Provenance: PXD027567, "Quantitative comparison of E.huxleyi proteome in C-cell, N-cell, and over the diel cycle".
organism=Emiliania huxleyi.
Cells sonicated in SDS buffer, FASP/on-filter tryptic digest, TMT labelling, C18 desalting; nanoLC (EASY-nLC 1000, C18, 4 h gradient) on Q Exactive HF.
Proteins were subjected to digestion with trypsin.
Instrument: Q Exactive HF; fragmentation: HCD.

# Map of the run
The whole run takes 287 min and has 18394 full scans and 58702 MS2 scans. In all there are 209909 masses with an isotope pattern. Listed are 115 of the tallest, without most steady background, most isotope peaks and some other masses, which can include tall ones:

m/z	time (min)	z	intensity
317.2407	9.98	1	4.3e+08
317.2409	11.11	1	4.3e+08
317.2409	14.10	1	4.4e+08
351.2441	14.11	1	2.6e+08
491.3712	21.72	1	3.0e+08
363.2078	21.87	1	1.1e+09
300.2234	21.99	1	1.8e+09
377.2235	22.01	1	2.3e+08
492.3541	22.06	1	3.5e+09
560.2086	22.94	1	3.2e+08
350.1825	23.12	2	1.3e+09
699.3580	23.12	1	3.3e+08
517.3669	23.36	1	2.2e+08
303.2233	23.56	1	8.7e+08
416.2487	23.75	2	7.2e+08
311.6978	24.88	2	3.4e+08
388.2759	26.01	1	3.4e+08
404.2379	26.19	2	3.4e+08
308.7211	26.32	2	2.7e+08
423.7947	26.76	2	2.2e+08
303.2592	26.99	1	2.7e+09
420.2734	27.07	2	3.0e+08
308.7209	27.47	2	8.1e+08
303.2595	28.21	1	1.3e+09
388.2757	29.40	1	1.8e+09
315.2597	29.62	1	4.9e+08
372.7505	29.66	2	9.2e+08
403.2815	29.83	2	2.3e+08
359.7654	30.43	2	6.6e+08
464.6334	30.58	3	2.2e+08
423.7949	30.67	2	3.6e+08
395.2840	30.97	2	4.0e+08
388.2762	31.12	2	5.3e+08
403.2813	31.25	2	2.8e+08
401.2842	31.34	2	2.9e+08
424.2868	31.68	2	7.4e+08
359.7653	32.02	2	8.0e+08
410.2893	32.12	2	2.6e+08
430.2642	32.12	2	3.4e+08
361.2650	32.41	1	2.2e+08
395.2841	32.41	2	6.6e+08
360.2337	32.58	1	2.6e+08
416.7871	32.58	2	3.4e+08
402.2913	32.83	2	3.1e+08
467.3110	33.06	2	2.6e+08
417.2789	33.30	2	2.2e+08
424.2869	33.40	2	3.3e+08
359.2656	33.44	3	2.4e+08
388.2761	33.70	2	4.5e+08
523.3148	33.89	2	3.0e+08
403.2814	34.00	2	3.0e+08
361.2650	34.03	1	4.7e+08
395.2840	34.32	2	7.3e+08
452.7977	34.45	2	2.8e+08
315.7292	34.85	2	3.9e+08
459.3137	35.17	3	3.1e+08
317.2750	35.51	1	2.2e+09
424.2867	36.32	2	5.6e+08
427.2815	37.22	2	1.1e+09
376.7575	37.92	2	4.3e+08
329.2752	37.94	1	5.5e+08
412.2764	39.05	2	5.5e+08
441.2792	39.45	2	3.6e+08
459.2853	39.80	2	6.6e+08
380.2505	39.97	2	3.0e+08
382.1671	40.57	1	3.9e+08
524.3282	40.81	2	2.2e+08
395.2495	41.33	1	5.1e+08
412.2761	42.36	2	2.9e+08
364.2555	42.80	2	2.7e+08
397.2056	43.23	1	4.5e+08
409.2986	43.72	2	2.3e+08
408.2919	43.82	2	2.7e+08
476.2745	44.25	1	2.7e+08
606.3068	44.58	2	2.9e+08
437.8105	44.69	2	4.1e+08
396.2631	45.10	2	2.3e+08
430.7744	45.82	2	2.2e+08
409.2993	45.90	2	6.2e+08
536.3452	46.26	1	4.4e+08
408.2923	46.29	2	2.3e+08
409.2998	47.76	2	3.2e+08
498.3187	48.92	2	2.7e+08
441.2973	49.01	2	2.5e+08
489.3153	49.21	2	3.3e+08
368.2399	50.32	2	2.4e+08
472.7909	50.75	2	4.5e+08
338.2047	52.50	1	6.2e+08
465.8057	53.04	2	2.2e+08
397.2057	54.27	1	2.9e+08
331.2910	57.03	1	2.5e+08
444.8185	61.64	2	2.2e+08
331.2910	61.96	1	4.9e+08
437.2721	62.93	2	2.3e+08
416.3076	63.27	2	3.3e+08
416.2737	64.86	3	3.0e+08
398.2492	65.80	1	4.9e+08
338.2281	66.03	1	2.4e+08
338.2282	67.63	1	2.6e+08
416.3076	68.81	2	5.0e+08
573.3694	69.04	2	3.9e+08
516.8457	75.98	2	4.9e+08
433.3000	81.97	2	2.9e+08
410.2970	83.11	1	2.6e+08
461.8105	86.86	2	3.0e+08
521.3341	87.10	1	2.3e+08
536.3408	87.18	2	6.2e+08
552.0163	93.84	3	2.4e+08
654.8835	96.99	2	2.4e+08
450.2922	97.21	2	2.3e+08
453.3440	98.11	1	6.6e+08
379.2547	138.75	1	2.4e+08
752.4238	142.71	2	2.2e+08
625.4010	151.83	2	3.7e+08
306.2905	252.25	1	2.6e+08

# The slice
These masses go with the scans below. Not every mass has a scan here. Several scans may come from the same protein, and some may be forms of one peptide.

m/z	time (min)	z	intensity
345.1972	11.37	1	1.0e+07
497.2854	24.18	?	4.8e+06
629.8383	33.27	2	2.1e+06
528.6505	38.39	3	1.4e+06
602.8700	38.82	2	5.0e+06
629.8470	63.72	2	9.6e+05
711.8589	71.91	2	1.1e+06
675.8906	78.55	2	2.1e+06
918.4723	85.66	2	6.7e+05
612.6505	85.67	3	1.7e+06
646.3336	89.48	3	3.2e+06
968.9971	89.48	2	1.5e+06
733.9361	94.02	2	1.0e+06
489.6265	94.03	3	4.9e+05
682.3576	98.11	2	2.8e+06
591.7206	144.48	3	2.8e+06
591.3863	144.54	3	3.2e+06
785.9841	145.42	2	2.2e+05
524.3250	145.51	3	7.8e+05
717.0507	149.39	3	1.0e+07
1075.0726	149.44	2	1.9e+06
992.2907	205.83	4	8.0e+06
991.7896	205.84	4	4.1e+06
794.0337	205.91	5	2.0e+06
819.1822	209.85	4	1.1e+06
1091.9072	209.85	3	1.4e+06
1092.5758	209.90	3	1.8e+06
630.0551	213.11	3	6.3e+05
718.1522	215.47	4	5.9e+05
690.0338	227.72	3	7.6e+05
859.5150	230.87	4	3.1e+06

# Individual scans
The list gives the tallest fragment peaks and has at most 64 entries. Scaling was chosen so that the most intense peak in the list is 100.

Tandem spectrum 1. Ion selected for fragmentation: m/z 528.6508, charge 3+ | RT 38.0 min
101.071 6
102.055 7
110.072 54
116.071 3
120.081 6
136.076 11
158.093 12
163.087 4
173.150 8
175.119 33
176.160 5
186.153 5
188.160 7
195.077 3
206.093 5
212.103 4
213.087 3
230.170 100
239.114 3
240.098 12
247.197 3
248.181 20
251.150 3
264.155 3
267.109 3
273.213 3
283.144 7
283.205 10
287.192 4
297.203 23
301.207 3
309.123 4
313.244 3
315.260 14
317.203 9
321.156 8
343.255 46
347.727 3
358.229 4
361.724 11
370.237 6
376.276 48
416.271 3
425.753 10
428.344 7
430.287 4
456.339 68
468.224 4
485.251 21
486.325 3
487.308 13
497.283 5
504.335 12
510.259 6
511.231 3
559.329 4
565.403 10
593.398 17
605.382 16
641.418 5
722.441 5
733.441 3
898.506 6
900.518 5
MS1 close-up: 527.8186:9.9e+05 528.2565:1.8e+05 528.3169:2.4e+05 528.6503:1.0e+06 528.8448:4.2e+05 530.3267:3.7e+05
Matched peaks:
  230.170 intact tag
  456.339 b2
  110.072 imm H
  376.276 y1
  343.255 b1
  297.203 b3++
  593.398 b3
  605.382 y3
  315.260 a1
  487.308 y2-NH3
  504.335 y2
  361.724 b4++
  425.753 b5++
  565.403 a3
  428.344 a2
  102.055 imm E
  101.071 imm Q
  722.441 b4
  486.325 y2-H2O
  267.109 internal HE
  733.441 y4
  251.150 internal LH
  239.114 internal HE-CO
Rank 1: [+229.1629]-LLHEQQTQK[+229.1629] with an M+1 precursor
Confidence: confident

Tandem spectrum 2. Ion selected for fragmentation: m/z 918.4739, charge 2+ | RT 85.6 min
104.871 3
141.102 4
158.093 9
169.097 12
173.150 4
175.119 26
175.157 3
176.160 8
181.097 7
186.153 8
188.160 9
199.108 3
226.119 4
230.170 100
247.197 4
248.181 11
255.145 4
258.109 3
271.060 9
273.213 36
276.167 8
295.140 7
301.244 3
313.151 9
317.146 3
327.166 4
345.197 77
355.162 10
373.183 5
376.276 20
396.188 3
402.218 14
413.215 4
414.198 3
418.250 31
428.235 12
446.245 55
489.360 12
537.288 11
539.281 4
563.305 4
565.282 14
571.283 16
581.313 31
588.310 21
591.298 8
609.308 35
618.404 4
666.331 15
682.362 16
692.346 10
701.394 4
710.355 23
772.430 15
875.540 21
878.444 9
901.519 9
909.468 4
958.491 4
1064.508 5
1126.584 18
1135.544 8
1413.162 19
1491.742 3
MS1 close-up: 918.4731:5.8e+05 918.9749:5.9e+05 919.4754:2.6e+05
Matched peaks:
  230.170 intact tag
  345.197 b1
  446.245 b2
  609.308 b3
  581.313 a3
  418.250 a2
  175.119 y1
  710.355 b4
  588.310 y5
  1126.584 y11
  682.362 a4
  571.283 y5-NH3
  772.430 y7
  428.235 b2-H2O
  169.097 internal PA
  355.162 internal PAGE
  692.346 b4-H2O
  313.151 internal PTN
  158.093 y1-NH3
  878.444 b6
  276.167 y2
  1135.544 b9
  591.298 b3-H2O
  181.097 internal TP-H2O
  295.140 internal PTN-H2O
  373.183 y3-NH3
  1064.508 b8
  909.468 prec-H2O++
  226.119 internal PAG
  701.394 y6
  141.102 internal PA-CO
  327.166 internal TPAG
  958.491 y9
  539.281 internal PAGEAL
  199.108 internal TP
  414.198 internal PTNT
  258.109 internal AGE
  1491.742 y14
  317.146 internal TNT
Rank 1: [+229.1629]-DTYTPAGEALPTNTR
Confidence: confident

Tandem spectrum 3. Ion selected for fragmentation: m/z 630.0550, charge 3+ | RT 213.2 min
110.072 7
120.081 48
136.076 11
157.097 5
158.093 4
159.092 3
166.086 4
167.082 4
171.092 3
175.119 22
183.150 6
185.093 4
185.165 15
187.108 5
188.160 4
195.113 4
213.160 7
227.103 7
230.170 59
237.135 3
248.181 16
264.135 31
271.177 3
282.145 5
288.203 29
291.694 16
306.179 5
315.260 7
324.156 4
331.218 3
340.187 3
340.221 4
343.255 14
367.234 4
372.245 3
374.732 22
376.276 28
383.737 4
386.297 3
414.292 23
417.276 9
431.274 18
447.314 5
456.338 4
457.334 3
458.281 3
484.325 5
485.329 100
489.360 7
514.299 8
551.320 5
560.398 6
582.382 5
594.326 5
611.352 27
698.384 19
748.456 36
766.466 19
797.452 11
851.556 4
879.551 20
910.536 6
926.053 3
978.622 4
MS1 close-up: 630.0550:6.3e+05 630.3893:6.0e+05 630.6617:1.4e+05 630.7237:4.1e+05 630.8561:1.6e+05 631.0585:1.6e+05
Matched peaks:
  485.329 b3
  230.170 intact tag
  748.456 b6-H2O
  264.135 internal PPS-H2O
  288.203 y2
  611.352 y5
  414.292 b2
  175.119 y1
  879.551 b7
  698.384 y6
  766.466 b6
  185.165 internal LV-CO
  343.255 b1
  797.452 y7
  514.299 y4
  213.160 internal LV
  227.103 internal PE
  315.260 a1
  910.536 y8
  582.382 b4
  157.097 internal PS-CO
  306.179 y5++
  187.108 internal VS
  594.326 y5-NH3
  282.145 internal PPS
  851.556 a7
  185.093 internal PS
  167.082 internal PS-H2O
  158.093 y1-NH3
  195.113 internal PP
  978.622 b8
  324.156 internal PPE
  386.297 a2
  271.177 y2-NH3
  340.187 internal PEL
  457.334 a3
Rank 1: [+229.1629]-LAAPPSLVLVSPPELR
Confidence: confident

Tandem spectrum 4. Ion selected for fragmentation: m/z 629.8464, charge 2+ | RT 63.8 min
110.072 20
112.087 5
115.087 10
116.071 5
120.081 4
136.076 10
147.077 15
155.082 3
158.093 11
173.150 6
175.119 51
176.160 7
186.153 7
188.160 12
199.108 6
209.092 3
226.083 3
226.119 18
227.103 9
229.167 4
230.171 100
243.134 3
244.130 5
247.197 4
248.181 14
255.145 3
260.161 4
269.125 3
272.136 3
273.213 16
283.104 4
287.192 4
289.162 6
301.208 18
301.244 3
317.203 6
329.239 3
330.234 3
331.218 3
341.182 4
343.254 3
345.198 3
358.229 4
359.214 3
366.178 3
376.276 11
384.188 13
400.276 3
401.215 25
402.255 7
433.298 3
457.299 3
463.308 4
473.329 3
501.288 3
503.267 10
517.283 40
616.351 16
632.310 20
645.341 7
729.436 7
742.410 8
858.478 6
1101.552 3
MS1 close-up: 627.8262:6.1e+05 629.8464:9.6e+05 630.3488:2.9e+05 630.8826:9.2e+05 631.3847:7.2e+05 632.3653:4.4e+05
Matched peaks:
  230.171 intact tag
  175.119 y1
  517.283 b3
  401.215 y3
  301.208 b1
  616.351 b4
  273.213 a1
  384.188 y3-NH3
  158.093 y1-NH3
  742.410 y6
  729.436 b5
  402.255 b2
  858.478 b6
  112.087 imm R-NH3
Rank 1: [+229.1629]-ATDVLEPER
Confidence: confident

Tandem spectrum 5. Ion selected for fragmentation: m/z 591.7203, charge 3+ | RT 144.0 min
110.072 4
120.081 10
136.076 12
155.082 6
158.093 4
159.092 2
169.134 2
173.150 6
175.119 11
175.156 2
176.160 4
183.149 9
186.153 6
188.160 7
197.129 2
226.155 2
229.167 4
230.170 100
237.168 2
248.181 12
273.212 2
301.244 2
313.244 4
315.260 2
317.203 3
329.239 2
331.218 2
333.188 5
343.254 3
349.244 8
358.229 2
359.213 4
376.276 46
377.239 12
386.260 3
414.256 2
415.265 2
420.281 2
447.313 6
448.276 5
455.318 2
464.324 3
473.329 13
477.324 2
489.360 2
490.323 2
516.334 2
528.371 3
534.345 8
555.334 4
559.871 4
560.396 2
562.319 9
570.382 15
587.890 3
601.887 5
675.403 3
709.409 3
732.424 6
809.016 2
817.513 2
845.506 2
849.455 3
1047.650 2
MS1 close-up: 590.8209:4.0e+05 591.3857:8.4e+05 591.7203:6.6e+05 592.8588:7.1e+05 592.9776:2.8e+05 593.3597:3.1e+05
Matched peaks:
  230.170 intact tag
  376.276 y1
  570.382 y3
  473.329 y2
  377.239 b1
  120.081 imm F
  562.319 b3
  349.244 a1
  732.424 b5
  448.276 b2
  601.887 b7++
  464.324 y4++
  675.403 b4
  528.371 internal GIK[+229.1629]
  845.506 b6
  817.513 a6
  455.318 y2-H2O
  237.168 y2++
  420.281 a2
Rank 1: [+229.1629]-FANLGIK[+229.1629]PPK[+229.1629] with an M+1 precursor
Confidence: confident

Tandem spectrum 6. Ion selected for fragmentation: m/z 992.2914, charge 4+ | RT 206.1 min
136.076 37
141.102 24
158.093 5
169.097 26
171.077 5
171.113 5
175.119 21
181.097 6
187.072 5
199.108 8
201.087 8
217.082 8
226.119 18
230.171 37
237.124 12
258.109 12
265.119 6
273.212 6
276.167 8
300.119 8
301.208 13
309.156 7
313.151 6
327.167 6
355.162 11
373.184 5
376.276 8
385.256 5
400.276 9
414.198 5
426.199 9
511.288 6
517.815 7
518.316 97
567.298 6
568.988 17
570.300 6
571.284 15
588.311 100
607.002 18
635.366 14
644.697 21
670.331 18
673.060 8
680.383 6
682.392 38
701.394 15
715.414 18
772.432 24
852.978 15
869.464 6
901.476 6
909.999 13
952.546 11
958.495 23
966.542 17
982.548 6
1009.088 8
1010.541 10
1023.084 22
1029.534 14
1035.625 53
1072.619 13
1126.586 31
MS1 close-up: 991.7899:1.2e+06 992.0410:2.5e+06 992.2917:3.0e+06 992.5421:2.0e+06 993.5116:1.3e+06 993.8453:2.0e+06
Matched peaks:
  588.311 y5
  518.316 b5++
  1035.625 b5
  682.392 b14+++
  136.076 imm Y
  230.171 intact tag
  1126.586 y11
  169.097 internal PA
  141.102 internal PA-CO
  772.432 y7
  958.495 y9
  1023.084 b14++
  175.119 y1
  644.697 b13+++
  607.002 b12+++
  226.119 internal PAG
  715.414 b15+++
  670.331 internal PFRPGD
  568.988 b11+++
  966.542 b13++
  571.284 y5-NH3
  852.978 b11++
  701.394 y6
  1029.534 y10
  1072.619 b15++
  301.208 b1
  909.999 b12++
  258.109 internal AGE
  237.124 internal TY-CO
  355.162 internal PAGE
  426.199 internal PAGEA
  400.276 b2
  199.108 internal TP
  276.167 y2
  217.082 internal TD
  201.087 internal EA
  181.097 internal TP-H2O
  313.151 internal PTN
  273.212 a1
  327.167 internal TPAG
  901.476 y8
  265.119 internal TY
  570.300 y5-H2O
  187.072 internal GE
  373.184 y3-NH3
  171.113 internal TP-CO
  158.093 y1-NH3
  414.198 internal PTNT
Rank 1: [+229.1629]-AVYK[+229.1629]DPFRPGDNILVLTDTYTPAGEALPTNTR with an M+2 precursor
Confidence: confident

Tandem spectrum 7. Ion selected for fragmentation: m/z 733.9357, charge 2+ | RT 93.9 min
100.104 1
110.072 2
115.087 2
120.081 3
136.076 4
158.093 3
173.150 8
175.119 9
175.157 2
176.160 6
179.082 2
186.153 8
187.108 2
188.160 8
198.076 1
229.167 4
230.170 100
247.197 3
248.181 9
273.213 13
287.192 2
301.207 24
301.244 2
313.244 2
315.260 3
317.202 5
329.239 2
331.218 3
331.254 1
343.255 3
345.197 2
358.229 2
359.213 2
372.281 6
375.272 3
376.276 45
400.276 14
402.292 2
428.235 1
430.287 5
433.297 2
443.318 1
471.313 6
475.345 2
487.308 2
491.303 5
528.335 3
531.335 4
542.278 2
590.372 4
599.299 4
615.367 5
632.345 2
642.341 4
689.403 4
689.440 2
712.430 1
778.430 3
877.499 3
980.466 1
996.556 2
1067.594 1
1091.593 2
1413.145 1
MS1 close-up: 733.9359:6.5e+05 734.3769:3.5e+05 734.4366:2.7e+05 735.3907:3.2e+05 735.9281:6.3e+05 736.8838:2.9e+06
Matched peaks:
  230.170 intact tag
  376.276 y1
  301.207 b1
  400.276 b2
  273.213 a1
  372.281 a2
  471.313 b3
  491.303 y2
  615.367 b5
  590.372 y3
  136.076 imm Y
  877.499 b7
  528.335 b4
  778.430 b6
  689.440 y4
  996.556 y7
  1091.593 b9
  1067.594 y8
  443.318 a3
Rank 1: [+229.1629]-AVAGSYVVDK[+229.1629]
Confidence: confident

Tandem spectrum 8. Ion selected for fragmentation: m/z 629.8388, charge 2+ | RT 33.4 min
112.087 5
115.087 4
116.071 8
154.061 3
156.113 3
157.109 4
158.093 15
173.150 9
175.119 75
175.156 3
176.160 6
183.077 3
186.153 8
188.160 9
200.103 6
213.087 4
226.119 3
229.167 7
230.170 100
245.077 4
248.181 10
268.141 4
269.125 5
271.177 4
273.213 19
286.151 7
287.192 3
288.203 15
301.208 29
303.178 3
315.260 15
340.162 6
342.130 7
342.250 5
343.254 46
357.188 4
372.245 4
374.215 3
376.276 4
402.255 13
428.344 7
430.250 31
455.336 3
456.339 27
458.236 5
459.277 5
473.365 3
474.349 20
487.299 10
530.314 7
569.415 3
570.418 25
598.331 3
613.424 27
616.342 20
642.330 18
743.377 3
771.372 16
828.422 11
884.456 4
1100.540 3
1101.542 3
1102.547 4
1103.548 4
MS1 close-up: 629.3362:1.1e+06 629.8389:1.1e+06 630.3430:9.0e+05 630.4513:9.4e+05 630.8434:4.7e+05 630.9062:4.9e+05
Matched peaks:
  230.170 intact tag
  175.119 y1
  430.250 b2
  301.208 b1
  616.342 y5
  273.213 a1
  642.330 b4
  771.372 b5
  158.093 y1-NH3
  402.255 a2
  828.422 y7
  487.299 y4
  342.130 internal EPD
  286.151 y2-NH3
  112.087 imm R-NH3
  157.109 y1-H2O
  884.456 b6
  357.188 y3-NH3
  374.215 y3
  598.331 y5-H2O
  303.178 y2
  743.377 a5
Rank 1: [+229.1629]-AEPDEIAQR with an M+1 precursor
Confidence: confident

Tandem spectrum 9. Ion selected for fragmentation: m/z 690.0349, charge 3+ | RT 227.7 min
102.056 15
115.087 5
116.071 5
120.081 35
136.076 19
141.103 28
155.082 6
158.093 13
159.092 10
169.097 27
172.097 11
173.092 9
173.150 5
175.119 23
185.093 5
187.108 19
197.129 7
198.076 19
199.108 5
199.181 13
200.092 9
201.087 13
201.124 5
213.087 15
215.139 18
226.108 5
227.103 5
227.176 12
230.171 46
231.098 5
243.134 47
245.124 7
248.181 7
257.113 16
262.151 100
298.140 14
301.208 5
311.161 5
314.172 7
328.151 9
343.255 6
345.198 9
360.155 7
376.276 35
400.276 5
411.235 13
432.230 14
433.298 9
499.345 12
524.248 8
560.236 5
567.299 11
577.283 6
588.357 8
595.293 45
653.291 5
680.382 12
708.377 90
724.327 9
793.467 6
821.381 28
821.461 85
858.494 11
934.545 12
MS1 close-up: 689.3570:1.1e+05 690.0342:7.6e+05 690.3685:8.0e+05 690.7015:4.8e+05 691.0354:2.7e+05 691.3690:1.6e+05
Matched peaks:
  262.151 y2
  708.377 b4
  821.461 b5
  243.134 internal LE
  230.171 intact tag
  595.293 b3
  120.081 imm F
  141.103 internal PA-CO
  821.381 y7
  169.097 internal PA
  175.119 y1
  136.076 imm Y
  215.139 internal LE-CO
  102.056 imm E
  298.140 internal PAE
  432.230 b2
  201.087 internal EA
  158.093 y1-NH3
  199.181 internal LI-CO
  227.176 internal LI
  680.382 a4
  934.545 b6
  567.299 a3
  173.092 internal EA-CO
  345.198 b1
  724.327 y6
  524.248 y4
  314.172 internal LEA
  245.124 y2-NH3
  360.155 y3-NH3
  793.467 a5
  577.283 b3-H2O
  653.291 y5
  560.236 internal PAEFD
Rank 1: [+229.1629]-DSYLILEALPAEFDSR
Confidence: confident

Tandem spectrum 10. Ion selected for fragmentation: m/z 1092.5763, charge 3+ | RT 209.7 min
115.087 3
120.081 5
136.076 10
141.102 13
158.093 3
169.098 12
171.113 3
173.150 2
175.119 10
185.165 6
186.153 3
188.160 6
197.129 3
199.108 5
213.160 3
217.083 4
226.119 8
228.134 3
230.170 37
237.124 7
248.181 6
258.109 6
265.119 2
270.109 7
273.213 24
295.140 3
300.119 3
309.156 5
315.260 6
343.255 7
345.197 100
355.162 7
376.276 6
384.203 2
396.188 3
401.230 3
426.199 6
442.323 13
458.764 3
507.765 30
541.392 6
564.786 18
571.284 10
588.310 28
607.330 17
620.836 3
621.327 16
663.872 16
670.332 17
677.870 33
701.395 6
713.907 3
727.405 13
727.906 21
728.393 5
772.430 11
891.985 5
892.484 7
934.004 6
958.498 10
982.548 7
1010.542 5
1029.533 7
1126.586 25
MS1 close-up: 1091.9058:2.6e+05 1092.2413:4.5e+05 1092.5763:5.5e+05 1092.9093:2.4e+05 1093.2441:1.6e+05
Matched peaks:
  345.197 b1
  230.170 intact tag
  677.870 b10++
  507.765 b7++
  588.310 y5
  1126.586 y11
  727.906 b11++ 13C
  564.786 b8++
  670.332 internal PFRPGD
  621.327 b9++
  141.102 internal PA-CO
  727.405 b11++
  169.098 internal PA
  772.430 y7
  136.076 imm Y
  175.119 y1
  571.284 y5-NH3
  958.498 y9
  226.119 internal PAG
  237.124 internal TY-CO
  892.484 b14++ 13C
  270.109 internal PGD
  1029.533 y10
  355.162 internal PAGE
  185.165 internal LV-CO
  426.199 internal PAGEA
  258.109 internal AGE
  701.395 y6
  728.393 b4-NH3
  120.081 imm F
  891.985 b14++
  199.108 internal TP
  217.083 internal TD
  158.093 y1-NH3
  213.160 internal LV
  171.113 internal TP-CO
  228.134 internal NI
  401.230 internal PFR
  265.119 internal TY
Rank 1: [+229.1629]-DPFRPGDNILVLTDTYTPAGEALPTNTR with an M+2 precursor
Confidence: confident

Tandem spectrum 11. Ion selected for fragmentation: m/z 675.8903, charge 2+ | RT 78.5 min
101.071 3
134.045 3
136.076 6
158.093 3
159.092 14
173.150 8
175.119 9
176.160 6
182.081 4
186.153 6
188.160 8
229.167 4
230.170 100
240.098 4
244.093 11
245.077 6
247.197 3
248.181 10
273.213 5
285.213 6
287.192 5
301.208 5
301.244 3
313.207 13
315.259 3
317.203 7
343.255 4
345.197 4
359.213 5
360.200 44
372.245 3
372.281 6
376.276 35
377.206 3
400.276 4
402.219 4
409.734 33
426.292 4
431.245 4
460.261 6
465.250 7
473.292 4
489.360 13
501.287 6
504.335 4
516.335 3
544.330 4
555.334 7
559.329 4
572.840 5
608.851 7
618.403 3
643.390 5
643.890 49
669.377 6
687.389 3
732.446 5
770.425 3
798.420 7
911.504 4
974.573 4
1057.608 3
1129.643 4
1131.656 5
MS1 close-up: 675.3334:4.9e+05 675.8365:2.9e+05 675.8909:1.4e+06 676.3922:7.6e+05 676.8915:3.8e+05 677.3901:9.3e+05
Matched peaks:
  230.170 intact tag
  643.890 prec-CH4SO++
  376.276 y1
  489.360 y2
  555.334 b3-CH4SO
  798.420 b5-CH4SO
  669.377 b4-CH4SO
  732.446 y4
  431.245 y5++
  911.504 b6-CH4SO
  426.292 b2-CH4SO
  974.573 y6
  377.206 b1
  618.403 y3
Rank 1: [+229.1629]-M[+15.9949]LENEIK[+229.1629]
Confidence: probable

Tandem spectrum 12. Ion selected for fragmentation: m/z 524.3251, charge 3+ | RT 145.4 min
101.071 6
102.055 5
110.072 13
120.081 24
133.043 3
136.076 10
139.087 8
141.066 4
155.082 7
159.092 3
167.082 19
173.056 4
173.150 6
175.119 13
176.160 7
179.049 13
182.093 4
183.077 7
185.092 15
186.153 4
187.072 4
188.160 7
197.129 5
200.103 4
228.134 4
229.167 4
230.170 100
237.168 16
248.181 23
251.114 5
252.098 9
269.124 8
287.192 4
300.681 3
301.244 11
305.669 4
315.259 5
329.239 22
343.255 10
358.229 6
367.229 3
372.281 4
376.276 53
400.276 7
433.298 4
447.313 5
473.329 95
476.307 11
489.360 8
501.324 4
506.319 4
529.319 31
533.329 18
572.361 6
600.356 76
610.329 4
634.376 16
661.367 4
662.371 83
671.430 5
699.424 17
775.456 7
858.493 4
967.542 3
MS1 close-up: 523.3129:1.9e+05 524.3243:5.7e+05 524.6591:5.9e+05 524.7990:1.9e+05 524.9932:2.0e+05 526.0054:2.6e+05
Matched peaks:
  230.170 intact tag
  473.329 y2
  600.356 b4
  376.276 y1
  529.319 b3
  699.424 b5
  237.168 y2++
  634.376 y10-NH3++
  400.276 b2
  101.071 imm Q
  572.361 a4
  102.055 imm E
  671.430 a5
  287.192 b1
  372.281 a2
  501.324 a3
  967.542 b8-H2O
Rank 1: [+229.1629]-GLEAVQASLPK[+229.1629]
Confidence: confident

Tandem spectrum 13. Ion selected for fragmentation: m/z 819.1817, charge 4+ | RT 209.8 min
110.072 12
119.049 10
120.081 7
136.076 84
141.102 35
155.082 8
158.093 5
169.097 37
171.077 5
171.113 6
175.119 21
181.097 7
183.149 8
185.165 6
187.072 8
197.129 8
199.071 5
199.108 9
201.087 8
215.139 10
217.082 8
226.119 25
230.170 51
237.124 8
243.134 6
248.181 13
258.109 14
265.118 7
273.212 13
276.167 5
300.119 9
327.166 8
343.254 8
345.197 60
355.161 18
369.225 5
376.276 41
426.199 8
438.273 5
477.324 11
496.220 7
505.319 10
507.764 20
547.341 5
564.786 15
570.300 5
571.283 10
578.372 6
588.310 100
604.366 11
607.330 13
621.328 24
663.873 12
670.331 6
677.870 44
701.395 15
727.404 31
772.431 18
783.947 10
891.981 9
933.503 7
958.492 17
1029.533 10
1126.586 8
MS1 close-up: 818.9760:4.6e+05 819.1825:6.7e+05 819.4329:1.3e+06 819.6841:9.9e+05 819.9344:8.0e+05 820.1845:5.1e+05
Against scan 2, the neutral mass is about 1437.76 Da heavier. Recurring here: that scan's b1, y1, y2, y5, y6, y7, y9 and y11.
Matched peaks:
  588.310 y5
  136.076 imm Y
  345.197 b1
  230.170 intact tag
  677.870 b10++
  169.097 internal PA
  141.102 internal PA-CO
  727.404 b11++
  226.119 internal PAG
  621.328 b9++
  175.119 y1
  507.764 b7++
  772.431 y7
  355.161 internal PAGE
  958.492 y9
  701.395 y6
  564.786 b8++
  258.109 internal AGE
  1029.533 y10
  783.947 b12++
  215.139 internal LT
  571.283 y5-NH3
  891.981 b14++
  199.108 internal TP
  201.087 internal EA
  155.082 internal PG
  327.166 internal TPAG
  217.082 internal TD
  197.129 internal LT-H2O
  237.124 internal TY-CO
  426.199 internal PAGEA
  187.072 internal GE
  1126.586 y11
  265.118 internal TY
  120.081 imm F
  181.097 internal TP-H2O
  933.503 b15-H2O++
  171.113 internal TP-CO
  670.331 internal PFRPGD
  570.300 y5-H2O
  199.071 internal TD-H2O
  158.093 y1-NH3
  276.167 y2
Rank 1: [+229.1629]-DPFRPGDNILVLTDTYTPAGEALPTNTR
Confidence: confident

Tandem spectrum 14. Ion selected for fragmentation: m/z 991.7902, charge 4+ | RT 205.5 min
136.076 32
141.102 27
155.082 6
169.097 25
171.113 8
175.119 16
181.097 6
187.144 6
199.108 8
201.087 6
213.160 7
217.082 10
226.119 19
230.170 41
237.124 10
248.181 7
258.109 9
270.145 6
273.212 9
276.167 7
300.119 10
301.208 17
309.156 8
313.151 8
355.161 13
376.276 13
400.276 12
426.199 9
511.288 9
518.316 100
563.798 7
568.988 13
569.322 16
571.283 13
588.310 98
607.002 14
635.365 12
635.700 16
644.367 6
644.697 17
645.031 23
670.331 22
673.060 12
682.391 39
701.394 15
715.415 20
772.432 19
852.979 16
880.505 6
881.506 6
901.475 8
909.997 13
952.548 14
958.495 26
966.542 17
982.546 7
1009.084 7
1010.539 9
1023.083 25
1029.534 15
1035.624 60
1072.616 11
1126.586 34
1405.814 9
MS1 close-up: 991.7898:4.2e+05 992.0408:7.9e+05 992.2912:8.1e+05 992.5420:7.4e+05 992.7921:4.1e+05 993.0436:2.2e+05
Against scan 13, the neutral mass is about 690.43 Da heavier. The peaks in common include scan 13's y1, y2, y5, y6, y7, y9, y10 and y11. Shifted by that mass, divided by the ion's charge: scan 13's b1 to 1035.624 (b5 here), b7++ to 852.979 (b11++ here), b8++ to 909.997 (b12++ here), b9++ to 966.542 (b13++ here), b10++ to 1023.083 (b14++ here).
Matched peaks:
  518.316 b5++
  588.310 y5
  1035.624 b5
  230.170 intact tag
  682.391 b14+++
  1126.586 y11
  136.076 imm Y
  141.102 internal PA-CO
  958.495 y9
  169.097 internal PA
  1023.083 b14++
  645.031 b13+++ 13C
  670.331 internal PFRPGD
  715.415 b15+++
  226.119 internal PAG
  772.432 y7
  301.208 b1
  966.542 b13++
  644.697 b13+++
  852.979 b11++
  569.322 b11+++ 13C
  175.119 y1
  701.394 y6
  1029.534 y10
  607.002 b12+++
  568.988 b11+++
  909.997 b12++
  355.161 internal PAGE
  571.283 y5-NH3
  400.276 b2
  1072.616 b15++
  217.082 internal TD
  258.109 internal AGE
  273.212 a1
  426.199 internal PAGEA
  313.151 internal PTN
  199.108 internal TP
  171.113 internal TP-CO
  901.475 y8
  563.798 y11++
  276.167 y2
  213.160 internal LV
  201.087 internal EA
  155.082 internal PG
  270.145 internal TPA
  181.097 internal TP-H2O
Rank 1: [+229.1629]-AVYK[+229.1629]DPFRPGDNILVLTDTYTPAGEALPTNTR
Confidence: confident

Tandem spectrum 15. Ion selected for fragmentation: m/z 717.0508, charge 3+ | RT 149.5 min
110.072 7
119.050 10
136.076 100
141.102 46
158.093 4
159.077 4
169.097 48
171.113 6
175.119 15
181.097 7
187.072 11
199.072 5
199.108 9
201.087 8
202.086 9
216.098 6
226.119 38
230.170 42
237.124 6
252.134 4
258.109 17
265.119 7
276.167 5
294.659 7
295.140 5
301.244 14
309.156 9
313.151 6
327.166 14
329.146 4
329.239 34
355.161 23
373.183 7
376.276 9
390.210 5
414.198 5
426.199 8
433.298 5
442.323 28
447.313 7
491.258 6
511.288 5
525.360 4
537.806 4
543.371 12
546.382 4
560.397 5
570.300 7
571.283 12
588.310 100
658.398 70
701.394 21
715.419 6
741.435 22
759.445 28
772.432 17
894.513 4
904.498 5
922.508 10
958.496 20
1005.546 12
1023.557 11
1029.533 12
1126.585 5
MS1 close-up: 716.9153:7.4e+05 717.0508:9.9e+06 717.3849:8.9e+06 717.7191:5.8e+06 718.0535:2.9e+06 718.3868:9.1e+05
Against scan 2, the neutral mass is about 313.20 Da heavier. Recurring here: that scan's y1, y2, y5, y6, y7, y9 and y11. Shifted by that mass: that scan's b1 to 658.398 (b4 here), b2 to 759.445 (b5 here), b3 to 922.508 (b6 here), b4 to 1023.557 (b7 here).
Matched peaks:
  588.310 y5
  136.076 imm Y
  658.398 b4
  169.097 internal PA
  141.102 internal PA-CO
  230.170 intact tag
  226.119 internal PAG
  329.239 b1
  759.445 b5
  442.323 b2
  355.161 internal PAGE
  741.435 b5-H2O
  701.394 y6
  958.496 y9
  772.432 y7
  258.109 internal AGE
  175.119 y1
  327.166 internal TPAG
  301.244 a1
  571.283 y5-NH3
  1005.546 b7-H2O
  543.371 b3
  1029.533 y10
  1023.557 b7
  187.072 internal GE
  922.508 b6
  199.108 internal TP
  426.199 internal PAGEA
  201.087 internal EA
  265.119 internal TY
  294.659 y5++
  181.097 internal TP-H2O
  570.300 y5-H2O
  373.183 y3-NH3
  491.258 y4
  171.113 internal TP-CO
  313.151 internal PTN
  237.124 internal TY-CO
  216.098 internal TN
  276.167 y2
  295.140 internal PTN-H2O
  414.198 internal PTNT
  1126.585 y11
  390.210 y3
  904.498 b6-H2O
  158.093 y1-NH3
  329.146 internal AGEA
  525.360 b3-H2O
  159.077 internal GE-CO
  894.513 a6
Rank 1: [+229.1629]-VLTDTYTPAGEALPTNTR
Confidence: confident

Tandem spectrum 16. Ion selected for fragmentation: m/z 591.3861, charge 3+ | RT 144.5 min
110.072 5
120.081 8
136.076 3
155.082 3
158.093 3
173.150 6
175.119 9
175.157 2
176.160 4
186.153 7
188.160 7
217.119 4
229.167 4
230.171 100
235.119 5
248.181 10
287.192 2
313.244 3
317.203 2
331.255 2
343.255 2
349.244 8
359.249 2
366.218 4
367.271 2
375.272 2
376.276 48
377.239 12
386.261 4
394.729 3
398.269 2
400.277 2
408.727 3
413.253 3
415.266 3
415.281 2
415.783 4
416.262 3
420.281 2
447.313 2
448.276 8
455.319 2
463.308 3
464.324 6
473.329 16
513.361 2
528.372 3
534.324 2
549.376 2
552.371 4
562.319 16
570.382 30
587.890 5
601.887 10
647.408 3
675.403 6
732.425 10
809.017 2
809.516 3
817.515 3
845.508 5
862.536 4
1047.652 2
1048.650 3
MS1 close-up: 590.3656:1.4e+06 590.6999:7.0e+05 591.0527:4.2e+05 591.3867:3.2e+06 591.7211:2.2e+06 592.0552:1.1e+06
Matched peaks:
  230.171 intact tag
  376.276 y1
  570.382 y3
  473.329 y2
  562.319 b3
  377.239 b1
  732.425 b5
  601.887 b7++
  448.276 b2
  349.244 a1
  120.081 imm F
  675.403 b4
  464.324 y4++
  845.508 b6
  552.371 y3-H2O
  528.372 internal GIK[+229.1629]
  817.515 a6
  647.408 a4
  420.281 a2
  534.324 a3
  455.319 y2-H2O
  359.249 y1-NH3
  549.376 y6++
Rank 1: [+229.1629]-FANLGIK[+229.1629]PPK[+229.1629]
Confidence: confident

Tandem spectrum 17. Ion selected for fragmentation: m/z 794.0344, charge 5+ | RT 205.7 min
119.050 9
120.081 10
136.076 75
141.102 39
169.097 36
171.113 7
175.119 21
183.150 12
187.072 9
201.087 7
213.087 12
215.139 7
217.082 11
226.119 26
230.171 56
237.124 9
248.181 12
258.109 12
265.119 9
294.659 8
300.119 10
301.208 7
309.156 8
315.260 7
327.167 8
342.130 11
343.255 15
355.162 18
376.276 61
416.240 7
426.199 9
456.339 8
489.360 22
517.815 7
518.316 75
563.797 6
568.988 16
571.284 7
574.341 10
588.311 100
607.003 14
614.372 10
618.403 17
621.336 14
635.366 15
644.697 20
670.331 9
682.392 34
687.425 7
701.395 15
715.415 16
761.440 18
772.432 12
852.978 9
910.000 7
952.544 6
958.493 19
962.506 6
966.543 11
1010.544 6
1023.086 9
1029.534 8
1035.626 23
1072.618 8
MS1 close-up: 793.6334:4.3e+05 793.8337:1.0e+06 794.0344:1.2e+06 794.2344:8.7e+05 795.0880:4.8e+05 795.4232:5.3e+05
Matched peaks:
  588.311 y5
  518.316 b5++
  136.076 imm Y
  230.171 intact tag
  141.102 internal PA-CO
  169.097 internal PA
  682.392 b14+++
  226.119 internal PAG
  1035.626 b5
  175.119 y1
  644.697 b13+++
  958.493 y9
  355.162 internal PAGE
  568.988 b11+++
  715.415 b15+++
  701.395 y6
  607.003 b12+++
  213.087 internal DP
  258.109 internal AGE
  772.432 y7
  217.082 internal TD
  966.543 b13++
  120.081 imm F
  265.119 internal TY
  187.072 internal GE
  1023.086 b14++
  237.124 internal TY-CO
  852.978 b11++
  670.331 internal PFRPGD
  426.199 internal PAGEA
  1072.618 b15++
  294.659 y5++
  1029.534 y10
  327.167 internal TPAG
  571.284 y5-NH3
  910.000 b12++
  301.208 b1
  201.087 internal EA
  215.139 internal LT
  563.797 y11++
Rank 1: [+229.1629]-AVYK[+229.1629]DPFRPGDNILVLTDTYTPAGEALPTNTR with an M+2 precursor
Confidence: probable

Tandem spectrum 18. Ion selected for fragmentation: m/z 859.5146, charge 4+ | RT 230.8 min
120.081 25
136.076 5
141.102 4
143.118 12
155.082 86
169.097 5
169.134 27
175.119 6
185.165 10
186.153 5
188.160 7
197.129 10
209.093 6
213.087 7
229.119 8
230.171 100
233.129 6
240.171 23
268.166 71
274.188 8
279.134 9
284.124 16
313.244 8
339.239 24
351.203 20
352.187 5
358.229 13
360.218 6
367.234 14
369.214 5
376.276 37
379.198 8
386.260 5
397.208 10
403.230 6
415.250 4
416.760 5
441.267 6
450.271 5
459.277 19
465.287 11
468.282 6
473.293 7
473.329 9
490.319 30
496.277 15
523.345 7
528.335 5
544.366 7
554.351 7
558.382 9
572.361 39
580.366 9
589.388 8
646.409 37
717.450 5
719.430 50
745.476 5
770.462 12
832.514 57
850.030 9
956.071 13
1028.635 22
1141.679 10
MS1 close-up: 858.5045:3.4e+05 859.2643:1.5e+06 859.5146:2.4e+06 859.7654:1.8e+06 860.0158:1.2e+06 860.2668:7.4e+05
Matched peaks:
  230.171 intact tag
  268.166 internal PGL
  832.514 b5
  719.430 b4
  572.361 b3
  646.409 y4
  376.276 y1
  490.319 y2
  120.081 imm F
  1028.635 b7
  351.203 internal PVPG
  459.277 b2
  284.124 internal PAD
  496.277 internal PGLVE
  367.234 internal VPGL
  358.229 b1
  956.071 y14++
  770.462 y18+++
  397.208 internal PADL
  1141.679 y9
  558.382 internal SLK[+229.1629]
  850.030 y12++
  589.388 y3
  554.351 b3-H2O
  544.366 a3
  473.293 y2-NH3
  441.267 b2-H2O
  745.476 y5
Rank 1: [+229.1629]-QTIFLPVPGLVEPDSLK[+229.1629]PADLVGVNK[+229.1629] with an M+1 precursor
Confidence: confident

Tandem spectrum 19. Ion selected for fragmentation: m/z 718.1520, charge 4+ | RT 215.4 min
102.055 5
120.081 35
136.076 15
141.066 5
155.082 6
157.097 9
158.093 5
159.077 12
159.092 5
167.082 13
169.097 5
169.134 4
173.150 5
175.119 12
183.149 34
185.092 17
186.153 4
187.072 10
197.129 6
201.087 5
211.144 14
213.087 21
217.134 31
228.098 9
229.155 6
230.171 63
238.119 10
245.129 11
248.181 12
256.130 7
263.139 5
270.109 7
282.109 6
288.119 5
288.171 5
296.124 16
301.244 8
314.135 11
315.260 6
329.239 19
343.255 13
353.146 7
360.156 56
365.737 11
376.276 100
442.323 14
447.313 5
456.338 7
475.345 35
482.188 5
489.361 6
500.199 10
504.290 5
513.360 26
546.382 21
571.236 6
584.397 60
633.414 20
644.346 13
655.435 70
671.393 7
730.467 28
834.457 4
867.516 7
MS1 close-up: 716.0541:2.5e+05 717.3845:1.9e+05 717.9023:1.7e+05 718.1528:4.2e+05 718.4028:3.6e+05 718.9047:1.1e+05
Matched peaks:
  376.276 y1
  655.435 b5
  230.171 intact tag
  584.397 b4
  360.156 internal PFD
  120.081 imm F
  475.345 y2
  183.149 internal PL-CO
  217.134 internal PF-CO
  730.467 y5
  513.360 b3
  546.382 y3
  213.087 internal PD
  633.414 y4
  329.239 b1
  185.092 internal PS
  296.124 internal PDT-H2O
  442.323 b2
  211.144 internal PL
  167.082 internal PS-H2O
  159.077 internal TG
  314.135 internal PDT
  365.737 y5++
  245.129 internal PF
  238.119 internal PSA-H2O
  500.199 internal PDTGE
  187.072 internal GE
  157.097 internal PS-CO
  301.244 a1
  867.516 b7
  270.109 internal TGE-H2O
  256.130 internal PSA
  571.236 internal PDTGEA
  197.129 internal VP
  169.097 internal AP
  141.066 internal TG-H2O
  201.087 internal EA
  288.119 internal TGE
  102.055 imm E
  169.134 internal VP-CO
Rank 1: [+229.1629]-VLAAAPDTGEASGTVPLPFDPSAVK[+229.1629] with an M+1 precursor
Confidence: probable

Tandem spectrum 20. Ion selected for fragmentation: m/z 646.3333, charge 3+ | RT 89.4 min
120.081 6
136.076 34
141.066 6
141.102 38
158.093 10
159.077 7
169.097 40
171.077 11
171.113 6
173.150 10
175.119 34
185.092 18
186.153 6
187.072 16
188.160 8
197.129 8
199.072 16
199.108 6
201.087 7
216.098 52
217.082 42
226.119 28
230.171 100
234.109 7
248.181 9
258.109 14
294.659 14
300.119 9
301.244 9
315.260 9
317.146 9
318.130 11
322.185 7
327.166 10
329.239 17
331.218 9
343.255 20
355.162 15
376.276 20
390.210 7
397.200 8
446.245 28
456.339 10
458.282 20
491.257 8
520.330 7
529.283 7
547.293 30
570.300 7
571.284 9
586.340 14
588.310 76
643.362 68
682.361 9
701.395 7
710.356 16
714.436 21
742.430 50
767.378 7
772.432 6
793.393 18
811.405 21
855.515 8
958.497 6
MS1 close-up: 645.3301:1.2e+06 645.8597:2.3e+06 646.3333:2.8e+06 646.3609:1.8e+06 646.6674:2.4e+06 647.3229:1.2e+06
Compared with scan 2, this peptide measures about 101.04 Da heavier. The peaks in common include scan 2's y1, y5, y6, y7 and y9. Shifted by that mass: scan 2's b1 to 446.245 (b2 here), b2 to 547.293 (b3 here), b3 to 710.356 (b4 here), b4 to 811.405 (b5 here).
Matched peaks:
  230.171 intact tag
  588.310 y5
  136.076 imm Y
  175.119 y1
  547.293 b3
  226.119 internal PAG
  446.245 b2
  811.405 b5
  793.393 b5-H2O
  710.356 b4
  355.162 internal PAGE
  258.109 internal AGE
  294.659 y5++
  327.166 internal TPAG
  158.093 y1-NH3
  571.284 y5-NH3
  682.361 a4
  317.146 internal TNT
  331.218 b1
  491.257 y4
  701.395 y6
  529.283 b3-H2O
  570.300 y5-H2O
  390.210 y3
  958.497 y9
  772.432 y7
Rank 1: [+229.1629]-TDTYTPAGEALPTNTR
Confidence: confident

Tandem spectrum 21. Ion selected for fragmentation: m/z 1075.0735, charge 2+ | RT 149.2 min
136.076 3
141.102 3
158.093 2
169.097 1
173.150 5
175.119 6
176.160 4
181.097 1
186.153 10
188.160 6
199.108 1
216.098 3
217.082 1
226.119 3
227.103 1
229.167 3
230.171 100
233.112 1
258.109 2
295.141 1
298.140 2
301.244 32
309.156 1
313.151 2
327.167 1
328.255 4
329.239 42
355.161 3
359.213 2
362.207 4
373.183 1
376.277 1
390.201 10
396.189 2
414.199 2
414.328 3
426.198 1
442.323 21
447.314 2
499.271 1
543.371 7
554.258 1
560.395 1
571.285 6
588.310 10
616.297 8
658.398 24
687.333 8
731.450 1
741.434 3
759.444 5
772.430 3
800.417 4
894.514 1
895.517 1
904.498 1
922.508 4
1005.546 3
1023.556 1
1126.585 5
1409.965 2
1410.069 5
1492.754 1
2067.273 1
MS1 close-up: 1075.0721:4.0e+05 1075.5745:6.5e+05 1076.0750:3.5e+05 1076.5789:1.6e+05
The same neutral mass as scan 15, in a different charge state and at about the same time. Shared peaks include scan 15's b4, b5, b6, b7, y1, y5, y7 and y11.
Matched peaks:
  230.171 intact tag
  329.239 b1
  301.244 a1
  658.398 b4
  442.323 b2
  588.310 y5
  687.333 y13-NH3++
  543.371 b3
  175.119 y1
  571.285 y5-NH3
  1126.585 y11
  759.444 b5
  922.508 b6
  216.098 internal TN
  414.328 a2
  141.102 internal PA-CO
  741.434 b5-H2O
  1005.546 b7-H2O
  226.119 internal PAG
  772.430 y7
  136.076 imm Y
  355.161 internal PAGE
  414.199 internal PTNT
  258.109 internal AGE
  158.093 y1-NH3
  313.151 internal PTN
  1023.556 b7
  199.108 internal TP
  327.167 internal TPAG
  373.183 y3-NH3
  426.198 internal PAGEA
  895.517 a6 13C
  904.498 b6-H2O
  169.097 internal PA
  217.082 internal TD
  731.450 a5
  295.141 internal PTN-H2O
  894.514 a6
  181.097 internal TP-H2O
Rank 1: [+229.1629]-VLTDTYTPAGEALPTNTR
Confidence: confident

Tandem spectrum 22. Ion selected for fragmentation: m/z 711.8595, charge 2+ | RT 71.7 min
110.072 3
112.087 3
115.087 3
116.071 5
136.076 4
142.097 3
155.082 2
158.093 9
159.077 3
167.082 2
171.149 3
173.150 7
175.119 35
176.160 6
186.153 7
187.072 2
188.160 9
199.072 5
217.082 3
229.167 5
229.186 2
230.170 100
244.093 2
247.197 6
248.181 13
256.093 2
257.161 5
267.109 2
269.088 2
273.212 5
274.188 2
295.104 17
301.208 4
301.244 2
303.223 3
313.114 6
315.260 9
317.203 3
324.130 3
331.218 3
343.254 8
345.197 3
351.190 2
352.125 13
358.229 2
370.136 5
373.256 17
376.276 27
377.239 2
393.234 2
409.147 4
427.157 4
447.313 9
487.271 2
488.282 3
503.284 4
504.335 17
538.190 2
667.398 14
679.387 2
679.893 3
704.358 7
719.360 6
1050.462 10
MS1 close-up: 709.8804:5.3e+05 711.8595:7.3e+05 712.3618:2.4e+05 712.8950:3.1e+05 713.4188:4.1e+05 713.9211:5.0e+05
Matched peaks:
  230.170 intact tag
  175.119 y1
  373.256 y3
  1050.462 b7
  315.260 a1
  158.093 y1-NH3
  343.254 b1
  704.358 y6
  719.360 b4
  257.161 y2-NH3
  503.284 b2
  488.282 y4
  112.087 imm R-NH3
  274.188 y2
Rank 1: [+229.1629]-LC[+57.0215]TDSEDVVR
Confidence: confident

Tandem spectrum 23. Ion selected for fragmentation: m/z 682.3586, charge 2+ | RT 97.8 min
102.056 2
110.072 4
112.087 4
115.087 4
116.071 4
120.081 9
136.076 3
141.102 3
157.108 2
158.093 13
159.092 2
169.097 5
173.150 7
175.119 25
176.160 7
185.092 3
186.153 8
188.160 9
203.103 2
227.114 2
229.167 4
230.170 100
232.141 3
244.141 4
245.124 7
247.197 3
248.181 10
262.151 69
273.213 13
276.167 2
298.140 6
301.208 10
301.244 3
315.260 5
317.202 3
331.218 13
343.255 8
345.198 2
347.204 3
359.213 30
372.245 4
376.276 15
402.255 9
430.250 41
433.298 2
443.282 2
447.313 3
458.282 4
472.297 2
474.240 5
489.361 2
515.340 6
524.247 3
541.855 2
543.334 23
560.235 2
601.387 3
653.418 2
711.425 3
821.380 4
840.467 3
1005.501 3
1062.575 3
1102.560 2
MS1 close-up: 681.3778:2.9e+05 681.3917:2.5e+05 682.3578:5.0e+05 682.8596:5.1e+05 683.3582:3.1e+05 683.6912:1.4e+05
Relative to scan 9, the neutral mass is about 704.38 Da lighter. Recurring here: scan 9's y1, y2, y4 and y7.
Matched peaks:
  230.170 intact tag
  262.151 y2
  430.250 b2
  359.213 b1
  175.119 y1
  543.334 b3
  158.093 y1-NH3
  331.218 a1
  402.255 a2
  120.081 imm F
  245.124 y2-NH3
  515.340 a3
  298.140 internal PAE
  169.097 internal PA
  821.380 y7
  244.141 y2-H2O
  112.087 imm R-NH3
  141.102 internal PA-CO
  840.467 b6
  711.425 b5
  1005.501 y9
  524.247 y4
  560.235 internal PAEFD
  102.056 imm E
  157.108 y1-H2O
  1102.560 b8
Rank 1: [+229.1629]-EALPAEFDSR
Confidence: confident

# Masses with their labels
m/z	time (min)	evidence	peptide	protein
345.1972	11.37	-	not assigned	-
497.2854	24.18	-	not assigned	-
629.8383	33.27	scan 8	[+229.1629]-AEPDEIAQR with an M+1 precursor	AAA+ ATPase domain-containing protein (R1D674)
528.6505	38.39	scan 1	[+229.1629]-LLHEQQTQK[+229.1629] with an M+1 precursor	AAA+ ATPase domain-containing protein (R1D674)
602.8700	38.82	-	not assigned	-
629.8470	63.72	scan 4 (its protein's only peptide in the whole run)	[+229.1629]-ATDVLEPER	Blue (type 1) copper domain-containing protein (R1EBM1) (rests on one peptide)
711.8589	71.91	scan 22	[+229.1629]-LC[+57.0215]TDSEDVVR	VWFA domain-containing protein (R1DFI3)
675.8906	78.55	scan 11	[+229.1629]-M[+15.9949]LENEIK[+229.1629]	AAA+ ATPase domain-containing protein (R1D674)
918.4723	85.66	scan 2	[+229.1629]-DTYTPAGEALPTNTR	glutamine synthetase (A0A7S3X109)
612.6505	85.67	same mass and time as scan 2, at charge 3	[+229.1629]-DTYTPAGEALPTNTR	glutamine synthetase (A0A7S3X109)
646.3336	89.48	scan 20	[+229.1629]-TDTYTPAGEALPTNTR	glutamine synthetase (A0A7S3X109)
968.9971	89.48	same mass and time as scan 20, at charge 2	[+229.1629]-TDTYTPAGEALPTNTR	glutamine synthetase (A0A7S3X109)
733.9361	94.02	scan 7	[+229.1629]-AVAGSYVVDK[+229.1629]	aspartate carbamoyltransferase (R1FEQ4)
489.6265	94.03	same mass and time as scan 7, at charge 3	[+229.1629]-AVAGSYVVDK[+229.1629]	aspartate carbamoyltransferase (R1FEQ4)
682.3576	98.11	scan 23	[+229.1629]-EALPAEFDSR	AAA+ ATPase domain-containing protein (R1D674)
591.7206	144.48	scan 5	[+229.1629]-FANLGIK[+229.1629]PPK[+229.1629] with an M+1 precursor	AAA+ ATPase domain-containing protein (R1D674)
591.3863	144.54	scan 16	[+229.1629]-FANLGIK[+229.1629]PPK[+229.1629]	AAA+ ATPase domain-containing protein (R1D674)
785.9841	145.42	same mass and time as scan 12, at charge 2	[+229.1629]-GLEAVQASLPK[+229.1629]	VWFA domain-containing protein (R1DFI3)
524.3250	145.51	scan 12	[+229.1629]-GLEAVQASLPK[+229.1629]	VWFA domain-containing protein (R1DFI3)
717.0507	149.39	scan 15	[+229.1629]-VLTDTYTPAGEALPTNTR	glutamine synthetase (A0A7S3X109)
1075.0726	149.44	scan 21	[+229.1629]-VLTDTYTPAGEALPTNTR	glutamine synthetase (A0A7S3X109)
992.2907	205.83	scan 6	[+229.1629]-AVYK[+229.1629]DPFRPGDNILVLTDTYTPAGEALPTNTR with an M+2 precursor	glutamine synthetase (A0A7S3X109)
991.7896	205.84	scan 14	[+229.1629]-AVYK[+229.1629]DPFRPGDNILVLTDTYTPAGEALPTNTR	glutamine synthetase (A0A7S3X109)
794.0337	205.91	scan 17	[+229.1629]-AVYK[+229.1629]DPFRPGDNILVLTDTYTPAGEALPTNTR with an M+2 precursor	glutamine synthetase (A0A7S3X109)
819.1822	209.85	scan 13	[+229.1629]-DPFRPGDNILVLTDTYTPAGEALPTNTR	glutamine synthetase (A0A7S3X109)
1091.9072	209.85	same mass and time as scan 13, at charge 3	[+229.1629]-DPFRPGDNILVLTDTYTPAGEALPTNTR	glutamine synthetase (A0A7S3X109)
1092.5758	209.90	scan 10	[+229.1629]-DPFRPGDNILVLTDTYTPAGEALPTNTR with an M+2 precursor	glutamine synthetase (A0A7S3X109)
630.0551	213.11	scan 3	[+229.1629]-LAAPPSLVLVSPPELR	aspartate carbamoyltransferase (R1FEQ4)
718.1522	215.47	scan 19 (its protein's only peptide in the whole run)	[+229.1629]-VLAAAPDTGEASGTVPLPFDPSAVK[+229.1629] with an M+1 precursor	Uncharacterized protein (R1EUM6) (rests on one peptide)
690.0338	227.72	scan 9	[+229.1629]-DSYLILEALPAEFDSR	AAA+ ATPase domain-containing protein (R1D674)
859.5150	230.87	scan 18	[+229.1629]-QTIFLPVPGLVEPDSLK[+229.1629]PADLVGVNK[+229.1629] with an M+1 precursor	AAA+ ATPase domain-containing protein (R1D674)

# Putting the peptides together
- Scans 1, 5, 8, 9, 11, 16, 18 and 23: 7 peptides of AAA+ ATPase domain-containing protein (EMIHUDRAFT_428621, R1D674). These scans cover residues 36-44, 47-53, 62-70, 131-172 and 215-224 of its 447 residues.
- Scans 2, 6, 10, 13, 14, 15, 17, 20 and 21: 5 peptides of glutamine synthetase (EHUX00137_LOCUS39436, A0A7S3X109). These scans cover residues 108-139 of its 142 residues.
- Scans 3 and 7: 2 peptides of aspartate carbamoyltransferase (EMIHUDRAFT_53510, R1FEQ4). These scans cover residues 185-200 and 250-259 of its 312 residues.
- Scans 12 and 22: 2 peptides of VWFA domain-containing protein (EMIHUDRAFT_459578, R1DFI3). These scans cover residues 247-256 and 341-351 of its 382 residues.